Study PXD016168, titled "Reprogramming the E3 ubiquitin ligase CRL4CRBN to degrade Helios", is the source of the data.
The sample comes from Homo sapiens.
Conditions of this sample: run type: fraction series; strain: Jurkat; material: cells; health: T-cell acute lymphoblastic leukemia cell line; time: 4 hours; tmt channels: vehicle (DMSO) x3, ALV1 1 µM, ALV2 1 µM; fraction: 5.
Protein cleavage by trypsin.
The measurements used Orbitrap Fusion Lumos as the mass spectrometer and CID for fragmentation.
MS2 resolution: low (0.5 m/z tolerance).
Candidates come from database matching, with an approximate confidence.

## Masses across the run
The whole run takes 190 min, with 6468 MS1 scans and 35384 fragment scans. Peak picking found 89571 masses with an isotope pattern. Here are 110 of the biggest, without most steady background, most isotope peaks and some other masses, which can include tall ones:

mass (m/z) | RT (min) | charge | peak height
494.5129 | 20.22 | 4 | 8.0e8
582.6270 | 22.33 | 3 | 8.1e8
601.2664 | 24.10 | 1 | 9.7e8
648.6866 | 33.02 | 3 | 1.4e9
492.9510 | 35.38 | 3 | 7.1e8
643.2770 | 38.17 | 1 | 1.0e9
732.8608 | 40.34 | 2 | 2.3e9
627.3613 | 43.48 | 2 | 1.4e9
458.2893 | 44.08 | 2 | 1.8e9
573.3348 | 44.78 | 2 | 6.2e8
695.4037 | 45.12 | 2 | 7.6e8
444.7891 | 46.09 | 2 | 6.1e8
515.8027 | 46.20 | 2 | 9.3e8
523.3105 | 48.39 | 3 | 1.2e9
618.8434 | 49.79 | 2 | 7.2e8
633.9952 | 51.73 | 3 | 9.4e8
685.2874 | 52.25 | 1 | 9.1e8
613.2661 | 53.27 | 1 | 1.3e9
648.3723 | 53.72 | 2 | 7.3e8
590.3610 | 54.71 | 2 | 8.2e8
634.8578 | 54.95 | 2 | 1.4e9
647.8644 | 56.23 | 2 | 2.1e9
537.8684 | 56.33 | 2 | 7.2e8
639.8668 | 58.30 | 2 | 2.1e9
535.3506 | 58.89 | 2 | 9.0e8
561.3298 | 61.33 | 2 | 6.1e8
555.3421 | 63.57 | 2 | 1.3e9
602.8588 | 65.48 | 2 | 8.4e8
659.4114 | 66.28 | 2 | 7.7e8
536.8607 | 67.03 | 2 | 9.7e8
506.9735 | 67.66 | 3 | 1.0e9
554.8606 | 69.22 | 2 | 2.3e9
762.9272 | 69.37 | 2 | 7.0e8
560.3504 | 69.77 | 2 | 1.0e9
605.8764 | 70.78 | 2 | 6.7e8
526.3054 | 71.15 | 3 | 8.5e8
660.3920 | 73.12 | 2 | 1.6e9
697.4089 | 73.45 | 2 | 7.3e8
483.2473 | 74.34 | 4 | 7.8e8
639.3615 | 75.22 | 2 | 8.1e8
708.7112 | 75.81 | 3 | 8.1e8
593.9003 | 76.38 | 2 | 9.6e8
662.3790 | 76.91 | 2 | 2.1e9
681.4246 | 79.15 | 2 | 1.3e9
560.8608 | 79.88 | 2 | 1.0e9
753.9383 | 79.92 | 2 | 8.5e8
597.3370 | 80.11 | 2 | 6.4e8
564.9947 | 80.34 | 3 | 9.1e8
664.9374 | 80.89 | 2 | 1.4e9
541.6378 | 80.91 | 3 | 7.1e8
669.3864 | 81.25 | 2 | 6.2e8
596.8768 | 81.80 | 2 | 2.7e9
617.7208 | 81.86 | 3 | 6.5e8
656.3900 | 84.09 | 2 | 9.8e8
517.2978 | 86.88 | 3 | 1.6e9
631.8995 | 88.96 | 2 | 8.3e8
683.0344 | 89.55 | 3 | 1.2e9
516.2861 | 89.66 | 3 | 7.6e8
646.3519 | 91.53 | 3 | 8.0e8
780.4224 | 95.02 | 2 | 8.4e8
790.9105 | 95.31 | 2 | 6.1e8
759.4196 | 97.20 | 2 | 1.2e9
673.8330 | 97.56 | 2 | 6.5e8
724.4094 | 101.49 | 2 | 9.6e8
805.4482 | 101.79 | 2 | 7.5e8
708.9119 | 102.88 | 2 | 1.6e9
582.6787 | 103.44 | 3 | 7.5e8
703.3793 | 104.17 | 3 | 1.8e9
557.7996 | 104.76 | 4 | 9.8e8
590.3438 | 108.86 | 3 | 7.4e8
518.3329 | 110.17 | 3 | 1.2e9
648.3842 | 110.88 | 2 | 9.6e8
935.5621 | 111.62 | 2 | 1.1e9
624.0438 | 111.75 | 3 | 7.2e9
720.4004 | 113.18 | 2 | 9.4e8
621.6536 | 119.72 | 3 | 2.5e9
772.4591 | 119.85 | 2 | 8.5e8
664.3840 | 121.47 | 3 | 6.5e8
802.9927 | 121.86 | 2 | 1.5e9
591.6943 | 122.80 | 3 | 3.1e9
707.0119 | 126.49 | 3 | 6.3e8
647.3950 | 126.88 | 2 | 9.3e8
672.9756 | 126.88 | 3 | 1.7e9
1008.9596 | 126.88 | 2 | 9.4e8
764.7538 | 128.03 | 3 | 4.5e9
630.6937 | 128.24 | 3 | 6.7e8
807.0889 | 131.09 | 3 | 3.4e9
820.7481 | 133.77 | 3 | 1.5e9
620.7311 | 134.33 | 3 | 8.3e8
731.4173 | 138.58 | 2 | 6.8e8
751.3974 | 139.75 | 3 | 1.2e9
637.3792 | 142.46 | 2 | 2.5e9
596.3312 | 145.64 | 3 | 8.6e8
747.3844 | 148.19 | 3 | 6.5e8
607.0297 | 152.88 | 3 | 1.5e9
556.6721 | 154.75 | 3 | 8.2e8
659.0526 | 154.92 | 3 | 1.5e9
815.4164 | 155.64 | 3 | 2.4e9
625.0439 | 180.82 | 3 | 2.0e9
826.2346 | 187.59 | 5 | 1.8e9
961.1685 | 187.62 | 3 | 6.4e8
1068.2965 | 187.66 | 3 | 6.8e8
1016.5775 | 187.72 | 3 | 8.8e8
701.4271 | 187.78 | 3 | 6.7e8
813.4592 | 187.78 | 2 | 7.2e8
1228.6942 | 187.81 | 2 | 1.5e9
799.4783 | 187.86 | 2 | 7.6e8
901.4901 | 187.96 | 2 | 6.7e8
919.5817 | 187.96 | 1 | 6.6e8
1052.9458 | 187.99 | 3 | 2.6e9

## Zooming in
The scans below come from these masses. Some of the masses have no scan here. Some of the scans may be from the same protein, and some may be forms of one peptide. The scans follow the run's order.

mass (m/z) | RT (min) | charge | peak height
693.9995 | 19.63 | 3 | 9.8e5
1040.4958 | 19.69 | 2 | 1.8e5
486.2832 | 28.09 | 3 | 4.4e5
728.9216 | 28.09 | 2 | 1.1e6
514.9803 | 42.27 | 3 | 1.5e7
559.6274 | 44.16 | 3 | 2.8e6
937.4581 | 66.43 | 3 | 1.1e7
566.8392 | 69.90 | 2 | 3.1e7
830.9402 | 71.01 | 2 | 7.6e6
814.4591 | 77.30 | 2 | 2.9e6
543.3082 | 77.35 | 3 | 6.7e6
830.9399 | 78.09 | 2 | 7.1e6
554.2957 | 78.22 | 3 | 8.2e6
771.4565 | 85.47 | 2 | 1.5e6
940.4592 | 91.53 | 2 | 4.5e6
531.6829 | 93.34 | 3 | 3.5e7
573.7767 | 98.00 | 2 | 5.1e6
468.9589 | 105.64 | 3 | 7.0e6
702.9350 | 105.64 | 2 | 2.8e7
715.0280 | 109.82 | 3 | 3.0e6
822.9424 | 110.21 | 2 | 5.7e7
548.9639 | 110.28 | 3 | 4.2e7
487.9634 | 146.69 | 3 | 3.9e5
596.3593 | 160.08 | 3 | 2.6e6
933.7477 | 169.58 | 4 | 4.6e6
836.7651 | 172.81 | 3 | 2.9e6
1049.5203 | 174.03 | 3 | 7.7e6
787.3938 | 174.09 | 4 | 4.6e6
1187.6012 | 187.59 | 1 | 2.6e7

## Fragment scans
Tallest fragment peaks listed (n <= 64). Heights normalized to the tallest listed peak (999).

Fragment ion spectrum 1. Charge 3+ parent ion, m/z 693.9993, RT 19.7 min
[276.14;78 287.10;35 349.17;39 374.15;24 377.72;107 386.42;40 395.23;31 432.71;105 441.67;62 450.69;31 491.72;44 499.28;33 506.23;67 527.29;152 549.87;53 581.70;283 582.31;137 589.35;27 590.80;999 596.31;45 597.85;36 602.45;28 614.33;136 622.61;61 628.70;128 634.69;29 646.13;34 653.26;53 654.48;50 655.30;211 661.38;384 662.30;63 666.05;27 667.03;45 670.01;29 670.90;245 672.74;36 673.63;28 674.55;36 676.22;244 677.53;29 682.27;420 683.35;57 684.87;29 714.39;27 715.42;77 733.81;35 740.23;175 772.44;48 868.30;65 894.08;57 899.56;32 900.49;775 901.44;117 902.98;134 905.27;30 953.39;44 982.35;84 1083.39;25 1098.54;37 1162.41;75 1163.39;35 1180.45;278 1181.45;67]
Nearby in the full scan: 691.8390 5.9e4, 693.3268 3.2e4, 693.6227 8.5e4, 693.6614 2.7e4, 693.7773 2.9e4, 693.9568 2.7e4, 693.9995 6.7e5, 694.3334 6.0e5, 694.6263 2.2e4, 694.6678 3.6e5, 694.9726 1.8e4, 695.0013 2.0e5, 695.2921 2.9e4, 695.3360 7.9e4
Peak assignments:
y2 +TR 276.14
b3 +[TMT6plex]-EWH 682.27
b14++ 902.98
b15++ +T 953.39
y3-NH3 374.15
b2-H2O 527.29
b3 M+1 683.35
Potential peptides:
1. [TMT6plex]-EWHGPPSQGPSYHDTR - fairly high
Protein: SAFB-like transcription modulator (SLTM, Q9NWH9)

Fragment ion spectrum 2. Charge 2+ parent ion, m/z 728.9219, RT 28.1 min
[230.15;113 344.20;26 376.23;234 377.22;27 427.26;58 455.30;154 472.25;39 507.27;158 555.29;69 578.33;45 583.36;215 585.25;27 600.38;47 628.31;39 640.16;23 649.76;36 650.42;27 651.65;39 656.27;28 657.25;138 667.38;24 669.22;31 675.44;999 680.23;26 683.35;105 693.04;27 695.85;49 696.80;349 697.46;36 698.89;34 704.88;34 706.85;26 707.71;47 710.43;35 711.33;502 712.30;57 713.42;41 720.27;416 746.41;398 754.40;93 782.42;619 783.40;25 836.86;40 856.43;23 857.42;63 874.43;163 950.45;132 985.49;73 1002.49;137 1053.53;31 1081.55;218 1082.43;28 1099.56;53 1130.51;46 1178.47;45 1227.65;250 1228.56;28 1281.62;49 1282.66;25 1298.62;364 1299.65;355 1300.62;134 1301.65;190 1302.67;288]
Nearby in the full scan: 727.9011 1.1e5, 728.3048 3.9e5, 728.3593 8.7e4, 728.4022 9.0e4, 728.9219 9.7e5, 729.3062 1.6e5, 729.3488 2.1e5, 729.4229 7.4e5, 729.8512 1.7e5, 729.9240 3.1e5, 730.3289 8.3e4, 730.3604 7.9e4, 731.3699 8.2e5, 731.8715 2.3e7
Peak assignments:
y1 +K[TMT6plex] 376.23
y2 +M 507.27
y3 +A 578.33
y4 +P 675.44
y5 +A 746.41
y6 +Q 874.43
y7 +Q 1002.49
y8 +Q 1130.51
b2 +[TMT6plex]-PQ 455.30
b3 +Q 583.36
b4 +Q 711.33
b5 +A 782.42
b7 +PA 950.45
b8 +M 1081.55
y6-H2O 856.43
y6-NH3 857.42
y7-NH3 985.49
a2 427.26
a3 555.29
a4 683.35
a5 754.40
a8 1053.53
p-H2O++ 720.27
y1 M+1 377.22
b4 M+1 712.30
b5 M+1 783.40
b8 M+1 1082.43
Potential peptides:
1. [TMT6plex]-PQQQAPAMK[TMT6plex] - high
Protein: PHD finger protein 3 (PHF3, Q92576)

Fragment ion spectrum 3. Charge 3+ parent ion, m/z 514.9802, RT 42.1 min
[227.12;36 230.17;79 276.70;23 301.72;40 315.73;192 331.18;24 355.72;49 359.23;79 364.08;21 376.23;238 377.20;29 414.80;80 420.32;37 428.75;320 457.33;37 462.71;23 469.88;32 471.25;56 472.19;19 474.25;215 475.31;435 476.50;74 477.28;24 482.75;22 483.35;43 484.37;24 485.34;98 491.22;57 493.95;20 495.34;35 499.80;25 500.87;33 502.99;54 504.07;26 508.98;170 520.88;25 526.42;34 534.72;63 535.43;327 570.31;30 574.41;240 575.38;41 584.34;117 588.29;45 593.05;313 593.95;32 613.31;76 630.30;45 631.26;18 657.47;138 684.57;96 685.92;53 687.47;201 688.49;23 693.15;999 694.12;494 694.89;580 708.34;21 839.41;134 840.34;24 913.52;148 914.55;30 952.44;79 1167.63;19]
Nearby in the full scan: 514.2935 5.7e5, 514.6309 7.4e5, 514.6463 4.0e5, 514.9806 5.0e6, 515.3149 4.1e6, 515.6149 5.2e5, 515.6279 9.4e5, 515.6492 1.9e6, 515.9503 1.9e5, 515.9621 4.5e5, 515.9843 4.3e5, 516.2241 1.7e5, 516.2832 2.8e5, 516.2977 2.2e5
Peak assignments:
y1 +K[TMT6plex] 376.23
y2 +V 475.31
y3 +V 574.41
y4 +L 687.47
y6 +PE 913.52
y7++ +R 535.43
y8++ +D 593.05
b2 +[TMT6plex]-ED 474.25
b3 +R 630.30
b3++ 315.73
b4++ +P 364.08
b5++ +E 428.75
b6++ +L 485.34
b8 +VV 1167.63
b3-NH3 613.31
b5-NH3 839.41
b6-NH3 952.44
a1 331.18
p-H2O+++ 508.98
y1 M+1 377.20
y2 M+1 476.50
b3 M+1 631.26
y4 M+1 688.49
b5-NH3 M+1 840.34
y6 M+1 914.55
Potential peptides:
1. [TMT6plex]-EDRPELVVK[TMT6plex] - high
Protein: Protein SCAI (SCAI, Q8N9R8)

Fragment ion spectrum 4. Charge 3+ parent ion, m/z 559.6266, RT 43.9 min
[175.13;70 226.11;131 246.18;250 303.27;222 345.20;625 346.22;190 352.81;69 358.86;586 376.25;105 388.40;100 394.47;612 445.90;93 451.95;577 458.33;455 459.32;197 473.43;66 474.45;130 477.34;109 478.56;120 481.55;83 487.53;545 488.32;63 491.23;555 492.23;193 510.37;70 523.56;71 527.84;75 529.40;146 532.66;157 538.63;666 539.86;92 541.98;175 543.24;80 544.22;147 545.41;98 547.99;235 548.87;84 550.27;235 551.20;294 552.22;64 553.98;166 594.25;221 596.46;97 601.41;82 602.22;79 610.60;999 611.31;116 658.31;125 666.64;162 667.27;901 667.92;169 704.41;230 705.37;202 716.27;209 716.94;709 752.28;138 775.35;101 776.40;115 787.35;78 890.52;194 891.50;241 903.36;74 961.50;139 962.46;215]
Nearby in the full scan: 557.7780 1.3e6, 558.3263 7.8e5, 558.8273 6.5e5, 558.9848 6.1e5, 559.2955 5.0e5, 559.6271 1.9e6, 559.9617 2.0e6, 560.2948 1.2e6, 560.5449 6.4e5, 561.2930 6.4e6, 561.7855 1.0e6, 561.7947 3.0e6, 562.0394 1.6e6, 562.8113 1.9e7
Peak assignments:
y1 +R 175.13
y2 +A 246.18
y3 +V 345.20
y4 +L 458.33
y6 +M[Oxidation]V 704.41
y6++ 352.81
y7 +A 775.35
y7++ 388.40
y8 +D 890.52
y8++ 445.90
y9 +A 961.50
y9++ 481.55
b2 +[TMT6plex]-NM[Oxidation] 491.23
b4++ +PQ 358.86
b5 +A 787.35
b6++ +D 451.95
b7++ +A 487.53
b9++ +M[Oxidation]V 610.60
b9-H2O++ 601.41
y12++ or b10++ 667.27
b4 or b11++ 716.27
b2 M+1 492.23
Potential peptides:
1. [TMT6plex]-NM[Oxidation]PQADAM[Oxidation]VLVAR - high
Protein: Nuclear receptor coactivator 5 (NCOA5, Q9HCD5)

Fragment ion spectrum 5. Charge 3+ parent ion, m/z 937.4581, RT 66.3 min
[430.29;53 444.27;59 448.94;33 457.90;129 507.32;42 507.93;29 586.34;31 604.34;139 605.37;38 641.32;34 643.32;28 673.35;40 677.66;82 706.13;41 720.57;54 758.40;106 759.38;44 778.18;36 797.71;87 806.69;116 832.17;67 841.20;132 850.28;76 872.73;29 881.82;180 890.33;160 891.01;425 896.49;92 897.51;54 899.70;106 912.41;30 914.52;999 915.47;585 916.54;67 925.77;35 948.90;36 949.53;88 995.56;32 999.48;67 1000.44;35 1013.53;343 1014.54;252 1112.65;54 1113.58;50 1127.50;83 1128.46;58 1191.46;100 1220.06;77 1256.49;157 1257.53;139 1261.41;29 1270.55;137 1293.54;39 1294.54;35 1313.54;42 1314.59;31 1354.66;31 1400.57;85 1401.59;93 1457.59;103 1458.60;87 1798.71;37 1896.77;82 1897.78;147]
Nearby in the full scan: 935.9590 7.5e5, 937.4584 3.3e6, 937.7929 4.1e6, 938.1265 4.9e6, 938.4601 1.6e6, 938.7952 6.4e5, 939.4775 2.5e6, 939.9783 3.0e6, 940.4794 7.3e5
Peak assignments:
y4 430.29
y7 +SGV 673.35
y10 +PGS 914.52
y10++ 457.90
y11 +V 1013.53
y11++ 507.32
y12 +V 1112.65
y15++ +PGS 677.66
y16++ +G 706.13
b2 +[TMT6plex]-VD 444.27
b3 +C[Carbamidomethyl] 604.34
b5 +PG 758.40
b7 +PG 912.41
b8 +S 999.48
b10 +GA 1127.50
b12 +EG 1313.54
b13 +S 1400.57
b14 +G 1457.59
b16++ +PG 806.69
b18++ +SV 899.70
b19 +V 1896.77
b19++ 948.90
b25++ 1191.46
b27++ +GT 1270.55
y10-H2O 896.49
y11-H2O 995.56
b18-H2O++ 890.33
b11 or y14 1256.49
b3 M+1 605.37
b5 M+1 759.38
y10-H2O M+1 897.51
y10 M+1 915.47
b8 M+1 1000.44
y11 M+1 1014.54
b10 M+1 1128.46
b12 M+1 1314.59
b13 M+1 1401.59
b14 M+1 1458.60
Potential peptides:
1. [TMT6plex]-VDC[Carbamidomethyl]PGPGSGAEGSGPGSVVPGSSGVGTPR - high
Protein: Transcription initiation factor TFIID subunit 4 (TAF4, O00268)

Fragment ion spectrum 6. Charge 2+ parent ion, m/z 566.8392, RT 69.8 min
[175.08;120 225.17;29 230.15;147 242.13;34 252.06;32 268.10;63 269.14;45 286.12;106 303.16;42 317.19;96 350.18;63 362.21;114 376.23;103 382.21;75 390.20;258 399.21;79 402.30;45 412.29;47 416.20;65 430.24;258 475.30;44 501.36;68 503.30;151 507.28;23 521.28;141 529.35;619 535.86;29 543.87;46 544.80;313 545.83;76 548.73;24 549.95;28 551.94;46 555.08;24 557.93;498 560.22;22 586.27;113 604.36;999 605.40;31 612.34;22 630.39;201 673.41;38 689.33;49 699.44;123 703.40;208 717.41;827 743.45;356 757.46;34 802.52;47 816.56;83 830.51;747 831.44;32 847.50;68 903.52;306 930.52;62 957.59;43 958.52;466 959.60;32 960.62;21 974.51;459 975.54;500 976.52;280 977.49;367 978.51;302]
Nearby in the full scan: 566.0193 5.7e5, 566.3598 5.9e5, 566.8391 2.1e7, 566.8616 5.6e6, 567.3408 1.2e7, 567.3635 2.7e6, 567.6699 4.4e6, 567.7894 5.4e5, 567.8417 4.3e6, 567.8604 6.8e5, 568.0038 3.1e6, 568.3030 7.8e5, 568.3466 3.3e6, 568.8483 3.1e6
Peak assignments:
y1 +R 175.08
y2 +Q 303.16
y3 +L 416.20
y4 +L 529.35
y5 +T 630.39
y6 +L 743.45
b1 +[TMT6plex]-C[Carbamidomethyl] 390.20
b2 +L 503.30
b3 +T 604.36
b4 +L 717.41
b5 +L 830.51
b6 +Q 958.52
y2-NH3 286.12
y3-NH3 399.21
y5-H2O 612.34
b3-H2O 586.27
b4-H2O 699.44
a1 362.21
a2 475.30
a5 802.52
a6 930.52
p-H2O++ 557.93
b3 M+1 605.40
b5 M+1 831.44
b6 M+1 959.60
Potential peptides:
1. [TMT6plex]-C[Carbamidomethyl]LTLLQR - high
Protein: HAUS augmin-like complex subunit 4 (HAUS4, Q9H6D7)

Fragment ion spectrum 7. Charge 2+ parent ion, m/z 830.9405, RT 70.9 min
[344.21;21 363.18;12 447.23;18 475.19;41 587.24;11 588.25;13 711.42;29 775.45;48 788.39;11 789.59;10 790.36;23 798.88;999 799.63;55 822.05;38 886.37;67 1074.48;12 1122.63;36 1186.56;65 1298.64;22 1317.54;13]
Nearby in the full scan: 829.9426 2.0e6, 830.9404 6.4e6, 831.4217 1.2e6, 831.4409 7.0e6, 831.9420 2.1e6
Peak assignments:
y7 775.45
b1 +[TMT6plex]-N 344.21
b2 +M 475.19
b6 886.37
b10-H2O 1298.64
a2 447.23
p-H2O++ 822.05
Potential peptides:
1. [TMT6plex]-NMPQADAM[Oxidation]VLVAR - fairly high
Protein: Nuclear receptor coactivator 5 (NCOA5, Q9HCD5)

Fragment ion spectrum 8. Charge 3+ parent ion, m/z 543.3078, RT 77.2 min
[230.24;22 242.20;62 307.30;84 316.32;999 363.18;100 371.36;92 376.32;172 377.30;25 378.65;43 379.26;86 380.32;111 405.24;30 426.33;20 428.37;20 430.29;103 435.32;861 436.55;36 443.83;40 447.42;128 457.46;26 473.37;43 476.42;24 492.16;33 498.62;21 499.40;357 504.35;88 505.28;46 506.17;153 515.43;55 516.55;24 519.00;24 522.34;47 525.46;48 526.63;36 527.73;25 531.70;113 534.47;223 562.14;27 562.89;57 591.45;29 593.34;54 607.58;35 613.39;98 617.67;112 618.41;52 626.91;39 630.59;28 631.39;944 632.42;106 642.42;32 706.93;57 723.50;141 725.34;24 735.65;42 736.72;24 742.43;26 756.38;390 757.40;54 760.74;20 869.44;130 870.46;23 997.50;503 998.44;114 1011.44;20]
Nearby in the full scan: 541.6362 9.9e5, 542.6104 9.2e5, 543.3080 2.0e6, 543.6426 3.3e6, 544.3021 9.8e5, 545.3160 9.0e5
Peak assignments:
y1 +K[TMT6plex] 376.32
y2 +A 447.42
y3 +S 534.47
y4 +P 631.39
y4++ 316.32
y5++ +Q 380.32
b3 +[TMT6plex]-YAE 593.34
b4 +Y 756.38
b5 +L 869.44
b5++ 435.32
b6 +Q 997.50
b6++ 499.40
b8++ +PS 591.45
b9++ +A 626.91
y2-NH3 430.29
y4-H2O 613.39
y5-NH3 742.43
y5-H2O++ 371.36
y1 M+1 377.30
y4 M+1 632.42
b4 M+1 757.40
b5 M+1 870.46
b6 M+1 998.44
Potential peptides:
1. [TMT6plex]-YAEYLQPSAK[TMT6plex] - high
Protein: DnaJ homolog subfamily C member 15 (DNAJC15, Q9Y5T4)

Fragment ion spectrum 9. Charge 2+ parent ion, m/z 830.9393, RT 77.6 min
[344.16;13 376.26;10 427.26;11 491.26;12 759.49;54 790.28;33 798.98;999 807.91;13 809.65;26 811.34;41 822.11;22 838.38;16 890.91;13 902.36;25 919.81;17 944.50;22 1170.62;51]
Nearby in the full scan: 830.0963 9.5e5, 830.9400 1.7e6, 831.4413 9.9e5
Peak assignments:
y11 1170.62
b1 +[TMT6plex]-N 344.16
b2 +M[Oxidation] 491.26
b6 902.36
p-H2O++ 822.11
Potential peptides:
1. [TMT6plex]-NM[Oxidation]PQADAMVLVAR - fairly high
Protein: Nuclear receptor coactivator 5 (NCOA5, Q9HCD5)

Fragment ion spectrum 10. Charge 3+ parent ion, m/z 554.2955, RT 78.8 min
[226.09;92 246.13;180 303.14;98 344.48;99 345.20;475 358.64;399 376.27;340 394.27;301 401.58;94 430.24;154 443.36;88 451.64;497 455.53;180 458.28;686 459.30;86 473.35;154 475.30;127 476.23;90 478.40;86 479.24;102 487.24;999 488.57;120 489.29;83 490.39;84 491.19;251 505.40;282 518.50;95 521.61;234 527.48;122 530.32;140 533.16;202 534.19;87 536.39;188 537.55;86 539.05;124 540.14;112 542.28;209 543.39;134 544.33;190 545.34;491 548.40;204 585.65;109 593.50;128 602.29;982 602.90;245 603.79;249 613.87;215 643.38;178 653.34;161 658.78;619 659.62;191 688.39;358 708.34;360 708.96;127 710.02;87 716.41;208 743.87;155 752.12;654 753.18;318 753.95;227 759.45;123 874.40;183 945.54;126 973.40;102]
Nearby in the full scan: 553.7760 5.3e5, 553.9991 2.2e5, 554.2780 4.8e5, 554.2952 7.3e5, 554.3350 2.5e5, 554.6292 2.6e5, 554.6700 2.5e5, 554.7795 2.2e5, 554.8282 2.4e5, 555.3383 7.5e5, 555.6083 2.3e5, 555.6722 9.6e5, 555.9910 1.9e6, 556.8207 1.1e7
Relative to scan 4, the neutral mass is about 15.99 Da lighter. The peaks in common include scan 4's b2, b6++, b7++, y2, y3 and y4. Shifted by that mass, divided by the ion's charge: scan 4's b9++ to 602.29, y6 to 688.39, y7 to 759.45, y8 to 874.40, y9 to 945.54.
Peak assignments:
y2 +AR 246.13
y3 +V 345.20
y4 +L 458.28
y6 +MV 688.39
y7 +A 759.45
y8 +D 874.40
y9 +A 945.54
y9++ 473.35
b2 +[TMT6plex]-NM[Oxidation] 491.19
b4 +PQ 716.41
b6++ +AD 451.64
b7 +A 973.40
b7++ 487.24
b9++ +MV 602.29
b10++ +L 658.78
b11++ +V 708.34
b12++ +A 743.87
b7-H2O++ 478.40
p-H2O+++ 548.40
y4 M+1 459.30
Potential peptides:
1. [TMT6plex]-NM[Oxidation]PQADAMVLVAR - high
Protein: Nuclear receptor coactivator 5 (NCOA5, Q9HCD5)

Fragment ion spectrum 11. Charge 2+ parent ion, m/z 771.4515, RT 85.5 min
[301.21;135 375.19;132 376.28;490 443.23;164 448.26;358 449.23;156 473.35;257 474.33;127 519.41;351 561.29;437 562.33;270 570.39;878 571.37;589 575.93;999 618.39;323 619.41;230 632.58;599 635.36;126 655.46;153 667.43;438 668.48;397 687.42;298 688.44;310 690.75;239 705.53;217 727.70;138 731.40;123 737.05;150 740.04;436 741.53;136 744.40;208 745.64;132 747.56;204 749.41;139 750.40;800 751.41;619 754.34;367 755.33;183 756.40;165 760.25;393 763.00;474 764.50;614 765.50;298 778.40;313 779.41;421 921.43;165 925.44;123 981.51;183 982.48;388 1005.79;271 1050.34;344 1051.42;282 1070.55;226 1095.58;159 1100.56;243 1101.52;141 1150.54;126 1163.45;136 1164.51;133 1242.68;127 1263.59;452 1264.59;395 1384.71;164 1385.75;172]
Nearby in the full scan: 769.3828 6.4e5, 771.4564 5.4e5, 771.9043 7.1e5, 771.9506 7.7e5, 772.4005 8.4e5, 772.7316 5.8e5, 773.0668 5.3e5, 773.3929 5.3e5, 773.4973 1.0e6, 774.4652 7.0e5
Peak assignments:
y1 +K[TMT6plex] 376.28
y2 +P 473.35
y3 +P 570.39
y4 +P 667.43
y5 +P 764.50
y7 +GC[Carbamidomethyl] 981.51
b1 +[TMT6plex]-A 301.21
b2 +F 448.26
b3 +I 561.29
b4 +G 618.39
b5 +C[Carbamidomethyl] 778.40
y5 M+1 765.50
Potential peptides:
1. [TMT6plex]-AFIGC[Carbamidomethyl]PPPPK[TMT6plex] - high
Protein: Complement receptor type 2 (CR2, P20023)

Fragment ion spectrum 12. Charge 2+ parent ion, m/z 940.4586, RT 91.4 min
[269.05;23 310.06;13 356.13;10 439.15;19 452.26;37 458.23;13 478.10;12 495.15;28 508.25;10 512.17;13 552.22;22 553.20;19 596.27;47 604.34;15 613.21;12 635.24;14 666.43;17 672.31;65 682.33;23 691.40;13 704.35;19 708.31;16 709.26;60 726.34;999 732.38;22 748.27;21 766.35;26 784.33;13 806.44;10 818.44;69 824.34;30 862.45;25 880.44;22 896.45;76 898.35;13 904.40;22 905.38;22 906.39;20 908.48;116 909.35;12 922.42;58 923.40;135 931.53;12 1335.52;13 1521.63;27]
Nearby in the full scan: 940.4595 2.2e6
Peak assignments:
b5 818.44
b12 1521.63
Potential peptides:
1. [TMT6plex]-GEELC[Carbamidomethyl]GVMTISDSPR - fairly high
Protein: Caspase-8 (CASP8, Q14790)

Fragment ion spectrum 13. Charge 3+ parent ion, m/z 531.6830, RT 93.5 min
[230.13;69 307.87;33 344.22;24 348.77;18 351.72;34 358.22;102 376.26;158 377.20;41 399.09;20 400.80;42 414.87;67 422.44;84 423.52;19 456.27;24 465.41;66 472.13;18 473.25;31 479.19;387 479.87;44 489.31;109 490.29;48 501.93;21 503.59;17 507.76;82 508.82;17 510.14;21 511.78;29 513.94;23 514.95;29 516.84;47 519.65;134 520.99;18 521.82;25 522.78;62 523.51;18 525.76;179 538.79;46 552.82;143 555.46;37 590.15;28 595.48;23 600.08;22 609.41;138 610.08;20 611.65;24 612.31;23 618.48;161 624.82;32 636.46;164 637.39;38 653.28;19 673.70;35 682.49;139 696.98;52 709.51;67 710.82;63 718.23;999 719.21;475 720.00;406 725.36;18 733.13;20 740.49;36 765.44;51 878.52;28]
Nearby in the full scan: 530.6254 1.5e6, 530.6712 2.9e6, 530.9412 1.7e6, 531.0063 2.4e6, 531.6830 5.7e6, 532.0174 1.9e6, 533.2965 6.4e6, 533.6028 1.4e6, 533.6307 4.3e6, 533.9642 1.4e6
Peak assignments:
y1 +K[TMT6plex] 376.26
y2 +L 489.31
y3 +F 636.46
y4 +E 765.44
y5 +L 878.52
b4++ 479.19
b5++ +F 552.82
b6++ or y6-H2O++ 609.41
y6++ or y3-H2O 618.48
p-H2O+++ 525.76
y1 M+1 377.20
y2 M+1 490.29
y3 M+1 637.39
Potential peptides:
1. [TMT6plex]-QK[TMT6plex]LEFLK[TMT6plex] - high
Protein: Transmembrane 9 superfamily member 2 (TM9SF2, Q99805)

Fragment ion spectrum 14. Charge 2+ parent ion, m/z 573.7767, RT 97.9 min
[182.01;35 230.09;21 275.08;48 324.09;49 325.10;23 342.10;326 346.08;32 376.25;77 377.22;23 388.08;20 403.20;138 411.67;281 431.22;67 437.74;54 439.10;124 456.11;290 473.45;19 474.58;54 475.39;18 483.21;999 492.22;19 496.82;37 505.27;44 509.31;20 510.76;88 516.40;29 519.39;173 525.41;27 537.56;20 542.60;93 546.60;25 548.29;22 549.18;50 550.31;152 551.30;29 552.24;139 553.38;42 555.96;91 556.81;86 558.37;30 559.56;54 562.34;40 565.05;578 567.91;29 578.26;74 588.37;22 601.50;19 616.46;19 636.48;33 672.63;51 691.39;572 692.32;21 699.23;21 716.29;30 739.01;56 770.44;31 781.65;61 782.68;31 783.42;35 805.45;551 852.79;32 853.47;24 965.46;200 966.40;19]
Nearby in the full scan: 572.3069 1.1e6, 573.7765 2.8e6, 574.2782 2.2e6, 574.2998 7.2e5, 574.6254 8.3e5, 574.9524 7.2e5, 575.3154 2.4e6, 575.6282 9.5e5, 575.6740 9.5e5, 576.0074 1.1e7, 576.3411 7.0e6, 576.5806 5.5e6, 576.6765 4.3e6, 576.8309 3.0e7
Peak assignments:
y1 +Y 182.01
y2 +C[Carbamidomethyl] 342.10
y3 +N 456.11
y5 +FL 716.29
b2 +[TMT6plex]-SN 431.22
b3 +F 578.26
b4 +L 691.39
b5 +N 805.45
b6 +C[Carbamidomethyl] 965.46
y2-H2O 324.09
y3-NH3 439.10
y4-NH3 552.24
y5-NH3 699.23
a2 403.20
a3 550.31
p-H2O++ 565.05
y4-NH3 M+1 553.38
b4 M+1 692.32
b6 M+1 966.40
Potential peptides:
1. [TMT6plex]-SNFLNC[Carbamidomethyl]Y - high
Protein: Beta-2-microglobulin (B2M, P61769)

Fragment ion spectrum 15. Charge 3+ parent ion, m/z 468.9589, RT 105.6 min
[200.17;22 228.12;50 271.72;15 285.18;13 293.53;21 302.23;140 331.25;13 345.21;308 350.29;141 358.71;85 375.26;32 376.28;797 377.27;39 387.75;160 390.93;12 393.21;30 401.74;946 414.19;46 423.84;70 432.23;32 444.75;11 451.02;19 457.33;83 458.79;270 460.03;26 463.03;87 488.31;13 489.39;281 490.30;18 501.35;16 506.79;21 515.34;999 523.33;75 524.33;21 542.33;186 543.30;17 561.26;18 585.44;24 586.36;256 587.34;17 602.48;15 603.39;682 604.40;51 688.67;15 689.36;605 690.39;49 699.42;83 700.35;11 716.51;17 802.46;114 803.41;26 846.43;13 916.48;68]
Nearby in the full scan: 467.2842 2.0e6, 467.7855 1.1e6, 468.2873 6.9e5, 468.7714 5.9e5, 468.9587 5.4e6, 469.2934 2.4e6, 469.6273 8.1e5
Peak assignments:
y1 +K[TMT6plex] 376.28
y2 +L 489.39
y3 +N 603.39
y3++ 302.23
y4 +I 716.51
y4++ 358.71
y5++ +F 432.23
b2 +[TMT6plex]-SP 414.19
b3 +Q 542.33
b4 +F 689.36
b4++ 345.21
b5 +I 802.46
b5++ 401.74
b6 +N 916.48
b6++ 458.79
b7++ +L 515.34
y3-H2O 585.44
y3-NH3 586.36
y4-NH3 699.42
p-H2O+++ 463.03
y1 M+1 377.27
y2 M+1 490.30
b3 M+1 543.30
y3-NH3 M+1 587.34
y3 M+1 604.40
b4 M+1 690.39
y4-NH3 M+1 700.35
b5 M+1 803.41
Potential peptides:
1. [TMT6plex]-SPQFINLK[TMT6plex] - high
Protein: PHD finger protein 3 (PHF3, Q92576)

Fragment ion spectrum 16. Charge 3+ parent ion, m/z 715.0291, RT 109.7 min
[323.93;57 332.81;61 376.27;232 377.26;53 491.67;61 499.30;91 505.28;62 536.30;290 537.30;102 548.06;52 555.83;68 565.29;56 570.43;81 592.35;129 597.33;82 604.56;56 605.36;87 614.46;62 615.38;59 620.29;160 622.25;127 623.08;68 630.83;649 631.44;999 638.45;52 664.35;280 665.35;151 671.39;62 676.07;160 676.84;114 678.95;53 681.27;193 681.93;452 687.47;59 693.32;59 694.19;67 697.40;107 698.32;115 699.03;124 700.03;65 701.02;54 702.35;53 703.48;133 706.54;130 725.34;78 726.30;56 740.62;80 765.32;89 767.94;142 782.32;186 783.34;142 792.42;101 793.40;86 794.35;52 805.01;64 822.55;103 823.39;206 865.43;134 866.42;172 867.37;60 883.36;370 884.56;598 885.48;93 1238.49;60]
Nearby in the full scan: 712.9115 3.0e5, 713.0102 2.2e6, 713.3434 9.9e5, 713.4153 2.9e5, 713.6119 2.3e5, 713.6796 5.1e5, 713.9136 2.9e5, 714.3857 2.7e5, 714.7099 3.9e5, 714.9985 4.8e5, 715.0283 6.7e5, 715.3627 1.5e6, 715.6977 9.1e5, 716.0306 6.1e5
Peak assignments:
y1 +K[TMT6plex] 376.27
y2 +C[Carbamidomethyl] 536.30
y3 +Q 664.35
y3++ 332.81
y4 +E 793.40
y8++ 630.83
y9++ +T 681.27
y11++ +PW 823.39
b5 499.30
b7 +PW 782.32
b8 +T 883.36
b12++ 676.07
b13++ +E 740.62
b15++ +QC[Carbamidomethyl] 884.56
b8-H2O 865.43
b8-NH3 866.42
b7-NH3 or y10-H2O++ 765.32
y1 M+1 377.26
y2 M+1 537.30
y3 M+1 665.35
y4 M+1 794.35
b8-NH3 M+1 867.37
Potential peptides:
1. VIGDNPWTPEQLEQC[Carbamidomethyl]K[TMT6plex] - fairly high
Protein: Proteasome adapter and scaffold protein ECM29 (ECPAS, Q5VYK3)

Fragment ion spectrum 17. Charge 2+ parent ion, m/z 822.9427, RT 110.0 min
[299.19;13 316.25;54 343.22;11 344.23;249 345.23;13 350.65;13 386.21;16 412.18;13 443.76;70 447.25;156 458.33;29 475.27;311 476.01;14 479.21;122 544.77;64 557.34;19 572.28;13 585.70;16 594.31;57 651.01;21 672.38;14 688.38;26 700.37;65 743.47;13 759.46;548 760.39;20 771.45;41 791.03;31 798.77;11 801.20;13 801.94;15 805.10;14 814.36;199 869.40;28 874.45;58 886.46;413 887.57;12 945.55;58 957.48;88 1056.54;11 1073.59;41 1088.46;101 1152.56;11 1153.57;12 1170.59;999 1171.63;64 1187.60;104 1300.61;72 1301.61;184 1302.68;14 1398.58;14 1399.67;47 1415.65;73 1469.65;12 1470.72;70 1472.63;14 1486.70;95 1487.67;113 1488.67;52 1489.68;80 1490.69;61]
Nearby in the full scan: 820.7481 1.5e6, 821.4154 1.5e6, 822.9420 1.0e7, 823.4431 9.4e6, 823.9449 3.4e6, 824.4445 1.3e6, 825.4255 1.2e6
Compared with scan 9, this peptide measures about 15.99 Da lighter. Recurring here: that scan's b1 and y11. Moved by the same mass: that scan's b2 to 475.27, b6 to 886.46.
Peak assignments:
y5 557.34
y6 +M 688.38
y7 +A 759.46
y8 +D 874.45
y9 +A 945.55
y10 +Q 1073.59
y11 +P 1170.59
y12 +M 1301.61
b1 +[TMT6plex]-N 344.23
b2 +M 475.27
b4 +PQ 700.37
b5 +A 771.45
b6 +D 886.46
b7 +A 957.48
b8 +M 1088.46
b9 +V 1187.60
b10 +L 1300.61
b11 +V 1399.67
b12 +A 1470.72
b6-NH3 869.40
a1 316.25
a2 447.25
y7 M+1 760.39
b6 M+1 887.57
y11 M+1 1171.63
y12 M+1 1302.68
Potential peptides:
1. [TMT6plex]-NMPQADAMVLVAR - high
Protein: Nuclear receptor coactivator 5 (NCOA5, Q9HCD5)

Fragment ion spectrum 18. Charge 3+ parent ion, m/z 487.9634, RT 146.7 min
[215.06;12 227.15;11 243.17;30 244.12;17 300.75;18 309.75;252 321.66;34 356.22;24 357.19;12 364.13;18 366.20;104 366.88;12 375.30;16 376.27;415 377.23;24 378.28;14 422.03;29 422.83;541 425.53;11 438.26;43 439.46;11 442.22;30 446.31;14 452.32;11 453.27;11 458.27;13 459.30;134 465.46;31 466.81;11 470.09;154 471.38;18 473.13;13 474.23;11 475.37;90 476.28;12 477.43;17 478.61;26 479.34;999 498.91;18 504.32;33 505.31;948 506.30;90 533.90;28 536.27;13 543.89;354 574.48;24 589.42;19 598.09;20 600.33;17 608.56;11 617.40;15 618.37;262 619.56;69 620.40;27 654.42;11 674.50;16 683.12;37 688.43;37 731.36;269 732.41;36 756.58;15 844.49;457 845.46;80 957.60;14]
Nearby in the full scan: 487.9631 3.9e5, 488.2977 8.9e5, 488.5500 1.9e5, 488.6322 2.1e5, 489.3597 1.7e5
Peak assignments:
y1 +K[TMT6plex] 376.27
y2 +E 505.31
y3 +L 618.37
b4 731.36
b6++ +LL 479.34
b7++ +E 543.89
a2 459.30
y3++ or b3++ 309.75
y4++ or b4++ 366.20
b5++ or y5++ 422.83
b6-H2O++ or b2-NH3 470.09
b5 or y5 844.49
y1 M+1 377.23
y2 M+1 506.30
y3 M+1 619.56
b4 M+1 732.41
Potential peptides:
1. [TMT6plex]-EQMLLLEK[TMT6plex] - medium
2. [TMT6plex]-C[Carbamidomethyl]IDILIEK[TMT6plex] - very low
More than one sequence is compatible with the scan.
Protein: HAUS augmin-like complex subunit 4 (HAUS4, Q9H6D7), if the peptide is right

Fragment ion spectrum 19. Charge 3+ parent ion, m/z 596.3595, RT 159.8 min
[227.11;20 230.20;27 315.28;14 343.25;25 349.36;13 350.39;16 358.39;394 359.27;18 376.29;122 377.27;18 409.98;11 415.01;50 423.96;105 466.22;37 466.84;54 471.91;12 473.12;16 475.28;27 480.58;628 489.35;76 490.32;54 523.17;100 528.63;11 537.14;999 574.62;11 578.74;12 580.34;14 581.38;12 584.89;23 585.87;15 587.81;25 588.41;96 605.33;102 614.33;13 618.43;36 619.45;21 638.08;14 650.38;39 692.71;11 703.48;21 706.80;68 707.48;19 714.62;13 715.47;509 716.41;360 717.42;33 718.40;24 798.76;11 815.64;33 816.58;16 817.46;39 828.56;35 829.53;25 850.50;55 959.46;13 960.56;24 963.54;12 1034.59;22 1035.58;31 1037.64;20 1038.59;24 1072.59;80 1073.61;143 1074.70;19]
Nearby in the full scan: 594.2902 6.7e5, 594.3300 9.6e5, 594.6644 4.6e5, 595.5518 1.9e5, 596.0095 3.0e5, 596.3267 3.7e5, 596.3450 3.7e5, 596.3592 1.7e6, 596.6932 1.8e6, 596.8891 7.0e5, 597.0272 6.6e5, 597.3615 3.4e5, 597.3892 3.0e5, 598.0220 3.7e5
Peak assignments:
y1 +K[TMT6plex] 376.29
y2 +L 489.35
y3 +E 618.43
y4 +P 715.47
y5 +L 828.56
b5++ 423.96
b6++ +L 480.58
b7 +L 1072.59
b7++ 537.14
y4++ or y1-H2O 358.39
Potential peptides:
1. [TMT6plex]-FHGQFLLPELK[TMT6plex] - high
Protein: FYVE, RhoGEF and PH domain-containing protein 3 (FGD3, Q5JSP0)

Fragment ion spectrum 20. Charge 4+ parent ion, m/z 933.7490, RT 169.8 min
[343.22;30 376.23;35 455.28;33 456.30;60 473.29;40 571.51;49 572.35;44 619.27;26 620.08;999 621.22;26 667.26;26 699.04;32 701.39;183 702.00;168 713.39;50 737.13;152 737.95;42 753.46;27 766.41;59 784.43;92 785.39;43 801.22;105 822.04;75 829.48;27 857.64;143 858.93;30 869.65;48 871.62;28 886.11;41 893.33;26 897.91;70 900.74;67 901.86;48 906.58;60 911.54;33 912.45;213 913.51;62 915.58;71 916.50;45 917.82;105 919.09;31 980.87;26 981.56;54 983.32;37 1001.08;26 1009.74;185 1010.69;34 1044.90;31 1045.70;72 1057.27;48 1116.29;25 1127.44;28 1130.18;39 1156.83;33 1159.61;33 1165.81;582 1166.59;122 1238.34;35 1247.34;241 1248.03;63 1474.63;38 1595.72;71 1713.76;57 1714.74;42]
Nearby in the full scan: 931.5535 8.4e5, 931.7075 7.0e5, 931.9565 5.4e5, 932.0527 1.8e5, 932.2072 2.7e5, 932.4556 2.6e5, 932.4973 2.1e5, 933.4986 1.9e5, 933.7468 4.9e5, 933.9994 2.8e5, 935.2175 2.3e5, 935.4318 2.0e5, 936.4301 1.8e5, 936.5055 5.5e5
Peak assignments:
y1 +K[TMT6plex] 376.23
y2 +P 473.29
y5 +PDV 784.43
y6++ +K[TMT6plex] 571.51
y7++ +P 620.08
y8++ +Y 701.39
y9++ +A 737.13
y10++ +Q 801.22
b1 +[TMT6plex]-I 343.22
b4 +LPC[Carbamidomethyl] 713.39
b6 +PT 911.54
b8 +SE 1127.44
b14 1713.76
b15++ +G 886.11
b20++ 1165.81
b21++ +Y 1247.34
y2-H2O 455.28
y5-H2O 766.41
b14++ or y11++ 857.64
y14++ or b17++ 1009.74
y5 M+1 785.39
b14 M+1 1714.74
Potential peptides:
1. [TMT6plex]-ILPC[Carbamidomethyl]PTSEDTADLAGC[Carbamidomethyl]SLQAYPK[TMT6plex]PDVPK[TMT6plex] with an M+1 precursor - high
Protein: Hemogen (HEMGN, Q9BXL5)

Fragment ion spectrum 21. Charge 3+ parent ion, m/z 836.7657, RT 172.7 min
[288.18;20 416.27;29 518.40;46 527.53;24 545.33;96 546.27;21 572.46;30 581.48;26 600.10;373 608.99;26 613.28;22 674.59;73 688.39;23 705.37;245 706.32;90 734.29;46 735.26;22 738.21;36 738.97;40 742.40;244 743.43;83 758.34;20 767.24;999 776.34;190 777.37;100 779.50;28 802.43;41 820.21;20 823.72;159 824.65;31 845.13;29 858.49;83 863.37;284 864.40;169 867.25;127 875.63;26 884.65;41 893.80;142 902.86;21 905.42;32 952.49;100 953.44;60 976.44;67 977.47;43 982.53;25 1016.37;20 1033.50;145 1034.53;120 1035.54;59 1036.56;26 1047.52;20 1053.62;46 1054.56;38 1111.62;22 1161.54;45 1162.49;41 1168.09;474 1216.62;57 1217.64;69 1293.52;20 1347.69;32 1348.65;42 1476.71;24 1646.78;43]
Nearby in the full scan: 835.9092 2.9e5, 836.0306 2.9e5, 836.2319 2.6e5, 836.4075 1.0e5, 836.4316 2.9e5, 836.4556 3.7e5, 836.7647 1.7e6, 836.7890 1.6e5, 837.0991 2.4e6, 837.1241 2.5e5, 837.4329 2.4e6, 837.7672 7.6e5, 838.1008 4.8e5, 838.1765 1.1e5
Peak assignments:
y2 +IR 288.18
y3 +Q 416.27
y4 +E 545.33
y5 +C[Carbamidomethyl] 705.37
y6 +A 776.34
y7 +S 863.37
y8 +L 976.44
y9 +G 1033.50
y10 +Q 1161.54
y10++ 581.48
b4 613.28
b5 +E 742.40
b7 +PI 952.49
b8 +T 1053.62
b9 +Y 1216.62
b10 +M 1347.69
b12++ +QG 767.24
b13++ +L 823.72
b14++ +S 867.25
b16++ +AC[Carbamidomethyl] 982.53
b19++ +EQI 1168.09
b15-H2O++ or b15-NH3++ 893.80
y4 M+1 546.27
y5 M+1 706.32
b5 M+1 743.43
y6 M+1 777.37
y7 M+1 864.40
b7 M+1 953.44
y8 M+1 977.47
y9 M+1 1034.53
b8 M+1 1054.56
y10 M+1 1162.49
Potential peptides:
1. [TMT6plex]-AAQLEPITYMQGLSAC[Carbamidomethyl]EQIR - high
Protein: Rho-related GTP-binding protein RhoF (RHOF, Q9HBH0)

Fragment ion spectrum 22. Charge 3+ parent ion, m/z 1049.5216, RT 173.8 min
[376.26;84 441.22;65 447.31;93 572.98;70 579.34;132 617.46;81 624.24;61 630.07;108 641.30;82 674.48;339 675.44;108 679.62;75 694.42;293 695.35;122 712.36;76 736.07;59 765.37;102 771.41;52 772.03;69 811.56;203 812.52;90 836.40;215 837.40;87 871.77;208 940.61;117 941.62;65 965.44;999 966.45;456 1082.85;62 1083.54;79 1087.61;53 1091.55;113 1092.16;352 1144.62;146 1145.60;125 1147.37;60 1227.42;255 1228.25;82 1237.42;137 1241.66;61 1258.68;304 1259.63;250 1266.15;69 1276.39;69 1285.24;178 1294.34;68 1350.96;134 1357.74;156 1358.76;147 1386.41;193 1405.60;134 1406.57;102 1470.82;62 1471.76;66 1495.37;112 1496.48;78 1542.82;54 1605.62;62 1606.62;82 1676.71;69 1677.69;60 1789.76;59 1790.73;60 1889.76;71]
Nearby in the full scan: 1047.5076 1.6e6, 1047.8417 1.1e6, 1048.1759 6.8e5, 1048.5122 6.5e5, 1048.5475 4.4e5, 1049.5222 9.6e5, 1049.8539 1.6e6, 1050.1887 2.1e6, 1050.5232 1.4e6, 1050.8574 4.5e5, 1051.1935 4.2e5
Peak assignments:
y1 +K[TMT6plex] 376.26
y2 +A 447.31
y4 +GL 617.46
y5 +G 674.48
y6 +H 811.56
y7 +E 940.61
y8 +F 1087.61
y9 +G 1144.62
y9++ 572.98
y10 +N 1258.68
y10++ 630.07
y11 +V 1357.74
y11++ 679.62
y12 +L 1470.82
y12++ 736.07
y13++ +A 771.41
y15++ +AE 871.77
y19++ 1091.55
y22++ +AAE 1227.42
b3 +[TMT6plex]-FSD 579.34
b4 +D 694.42
b5 +A 765.37
b6 +A 836.40
b7 +E 965.44
b11 1405.60
b13 +AE 1605.62
b14 +A 1676.71
b15 +L 1789.76
b21++ 1237.42
b23++ +GG 1294.34
b24++ +L 1350.96
b25++ +A 1386.41
y10-NH3 1241.66
y5 M+1 675.44
b4 M+1 695.35
y6 M+1 812.52
b6 M+1 837.40
y7 M+1 941.62
b7 M+1 966.45
y9 M+1 1145.60
y10 M+1 1259.63
y11 M+1 1358.76
b11 M+1 1406.57
y12 M+1 1471.76
b14 M+1 1677.69
b15 M+1 1790.73
Potential peptides:
1. [TMT6plex]-FSDDAAEPNNDAEALVNGFEHGGLAK[TMT6plex] - high
Protein: Protein bicaudal D homolog 2 (BICD2, Q8TD16)

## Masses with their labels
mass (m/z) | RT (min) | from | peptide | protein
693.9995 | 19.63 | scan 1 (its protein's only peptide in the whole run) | [TMT6plex]-EWHGPPSQGPSYHDTR | SLTM (rests on one peptide)
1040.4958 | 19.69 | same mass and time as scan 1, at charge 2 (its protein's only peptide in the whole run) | [TMT6plex]-EWHGPPSQGPSYHDTR | SLTM (rests on one peptide)
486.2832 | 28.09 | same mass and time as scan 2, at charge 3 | [TMT6plex]-PQQQAPAMK[TMT6plex] | PHF3
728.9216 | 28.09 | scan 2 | [TMT6plex]-PQQQAPAMK[TMT6plex] | PHF3
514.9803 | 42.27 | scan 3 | [TMT6plex]-EDRPELVVK[TMT6plex] | SCAI
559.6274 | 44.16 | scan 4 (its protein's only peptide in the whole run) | [TMT6plex]-NM[Oxidation]PQADAM[Oxidation]VLVAR | NCOA5 (rests on one peptide)
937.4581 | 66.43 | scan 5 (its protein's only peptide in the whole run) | [TMT6plex]-VDC[Carbamidomethyl]PGPGSGAEGSGPGSVVPGSSGVGTPR | TAF4 (rests on one peptide)
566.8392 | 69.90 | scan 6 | [TMT6plex]-C[Carbamidomethyl]LTLLQR | HAUS4
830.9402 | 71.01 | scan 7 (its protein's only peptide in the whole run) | [TMT6plex]-NMPQADAM[Oxidation]VLVAR | NCOA5 (rests on one peptide)
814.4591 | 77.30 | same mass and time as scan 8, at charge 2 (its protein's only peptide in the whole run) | [TMT6plex]-YAEYLQPSAK[TMT6plex] | DNAJC15 (rests on one peptide)
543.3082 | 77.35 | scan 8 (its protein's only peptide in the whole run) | [TMT6plex]-YAEYLQPSAK[TMT6plex] | DNAJC15 (rests on one peptide)
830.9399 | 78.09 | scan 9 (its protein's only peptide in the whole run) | [TMT6plex]-NM[Oxidation]PQADAMVLVAR | NCOA5 (rests on one peptide)
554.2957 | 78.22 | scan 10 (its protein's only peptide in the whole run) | [TMT6plex]-NM[Oxidation]PQADAMVLVAR | NCOA5 (rests on one peptide)
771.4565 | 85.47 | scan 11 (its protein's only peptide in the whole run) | [TMT6plex]-AFIGC[Carbamidomethyl]PPPPK[TMT6plex] | CR2 (rests on one peptide)
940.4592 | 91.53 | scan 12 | [TMT6plex]-GEELC[Carbamidomethyl]GVMTISDSPR | CASP8
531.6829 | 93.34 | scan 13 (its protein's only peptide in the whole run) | [TMT6plex]-QK[TMT6plex]LEFLK[TMT6plex] | TM9SF2 (rests on one peptide)
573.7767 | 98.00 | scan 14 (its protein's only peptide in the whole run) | [TMT6plex]-SNFLNC[Carbamidomethyl]Y | B2M (rests on one peptide)
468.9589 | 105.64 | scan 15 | [TMT6plex]-SPQFINLK[TMT6plex] | PHF3
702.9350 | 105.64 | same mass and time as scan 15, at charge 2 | [TMT6plex]-SPQFINLK[TMT6plex] | PHF3
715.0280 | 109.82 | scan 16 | VIGDNPWTPEQLEQC[Carbamidomethyl]K[TMT6plex] | ECPAS
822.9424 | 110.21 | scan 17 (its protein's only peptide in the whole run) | [TMT6plex]-NMPQADAMVLVAR | NCOA5 (rests on one peptide)
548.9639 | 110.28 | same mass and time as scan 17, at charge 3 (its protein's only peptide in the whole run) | [TMT6plex]-NMPQADAMVLVAR | NCOA5 (rests on one peptide)
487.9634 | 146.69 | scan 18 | [TMT6plex]-EQMLLLEK[TMT6plex] (uncertain) | HAUS4, if the peptide is right
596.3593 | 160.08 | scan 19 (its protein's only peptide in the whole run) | [TMT6plex]-FHGQFLLPELK[TMT6plex] | FGD3 (rests on one peptide)
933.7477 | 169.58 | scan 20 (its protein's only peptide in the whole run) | [TMT6plex]-ILPC[Carbamidomethyl]PTSEDTADLAGC[Carbamidomethyl]SLQAYPK[TMT6plex]PDVPK[TMT6plex] with an M+1 precursor | HEMGN (rests on one peptide)
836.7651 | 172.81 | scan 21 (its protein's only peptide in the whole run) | [TMT6plex]-AAQLEPITYMQGLSAC[Carbamidomethyl]EQIR | RHOF (rests on one peptide)
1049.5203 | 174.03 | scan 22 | [TMT6plex]-FSDDAAEPNNDAEALVNGFEHGGLAK[TMT6plex] | BICD2
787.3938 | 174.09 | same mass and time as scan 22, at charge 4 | [TMT6plex]-FSDDAAEPNNDAEALVNGFEHGGLAK[TMT6plex] | BICD2
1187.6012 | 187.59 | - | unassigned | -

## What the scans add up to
- Scans 2 and 15: 2 peptides of PHD finger protein 3 (PHF3, Q92576). These scans cover residues 630-638 and 1642-1649 of its 2039 residues.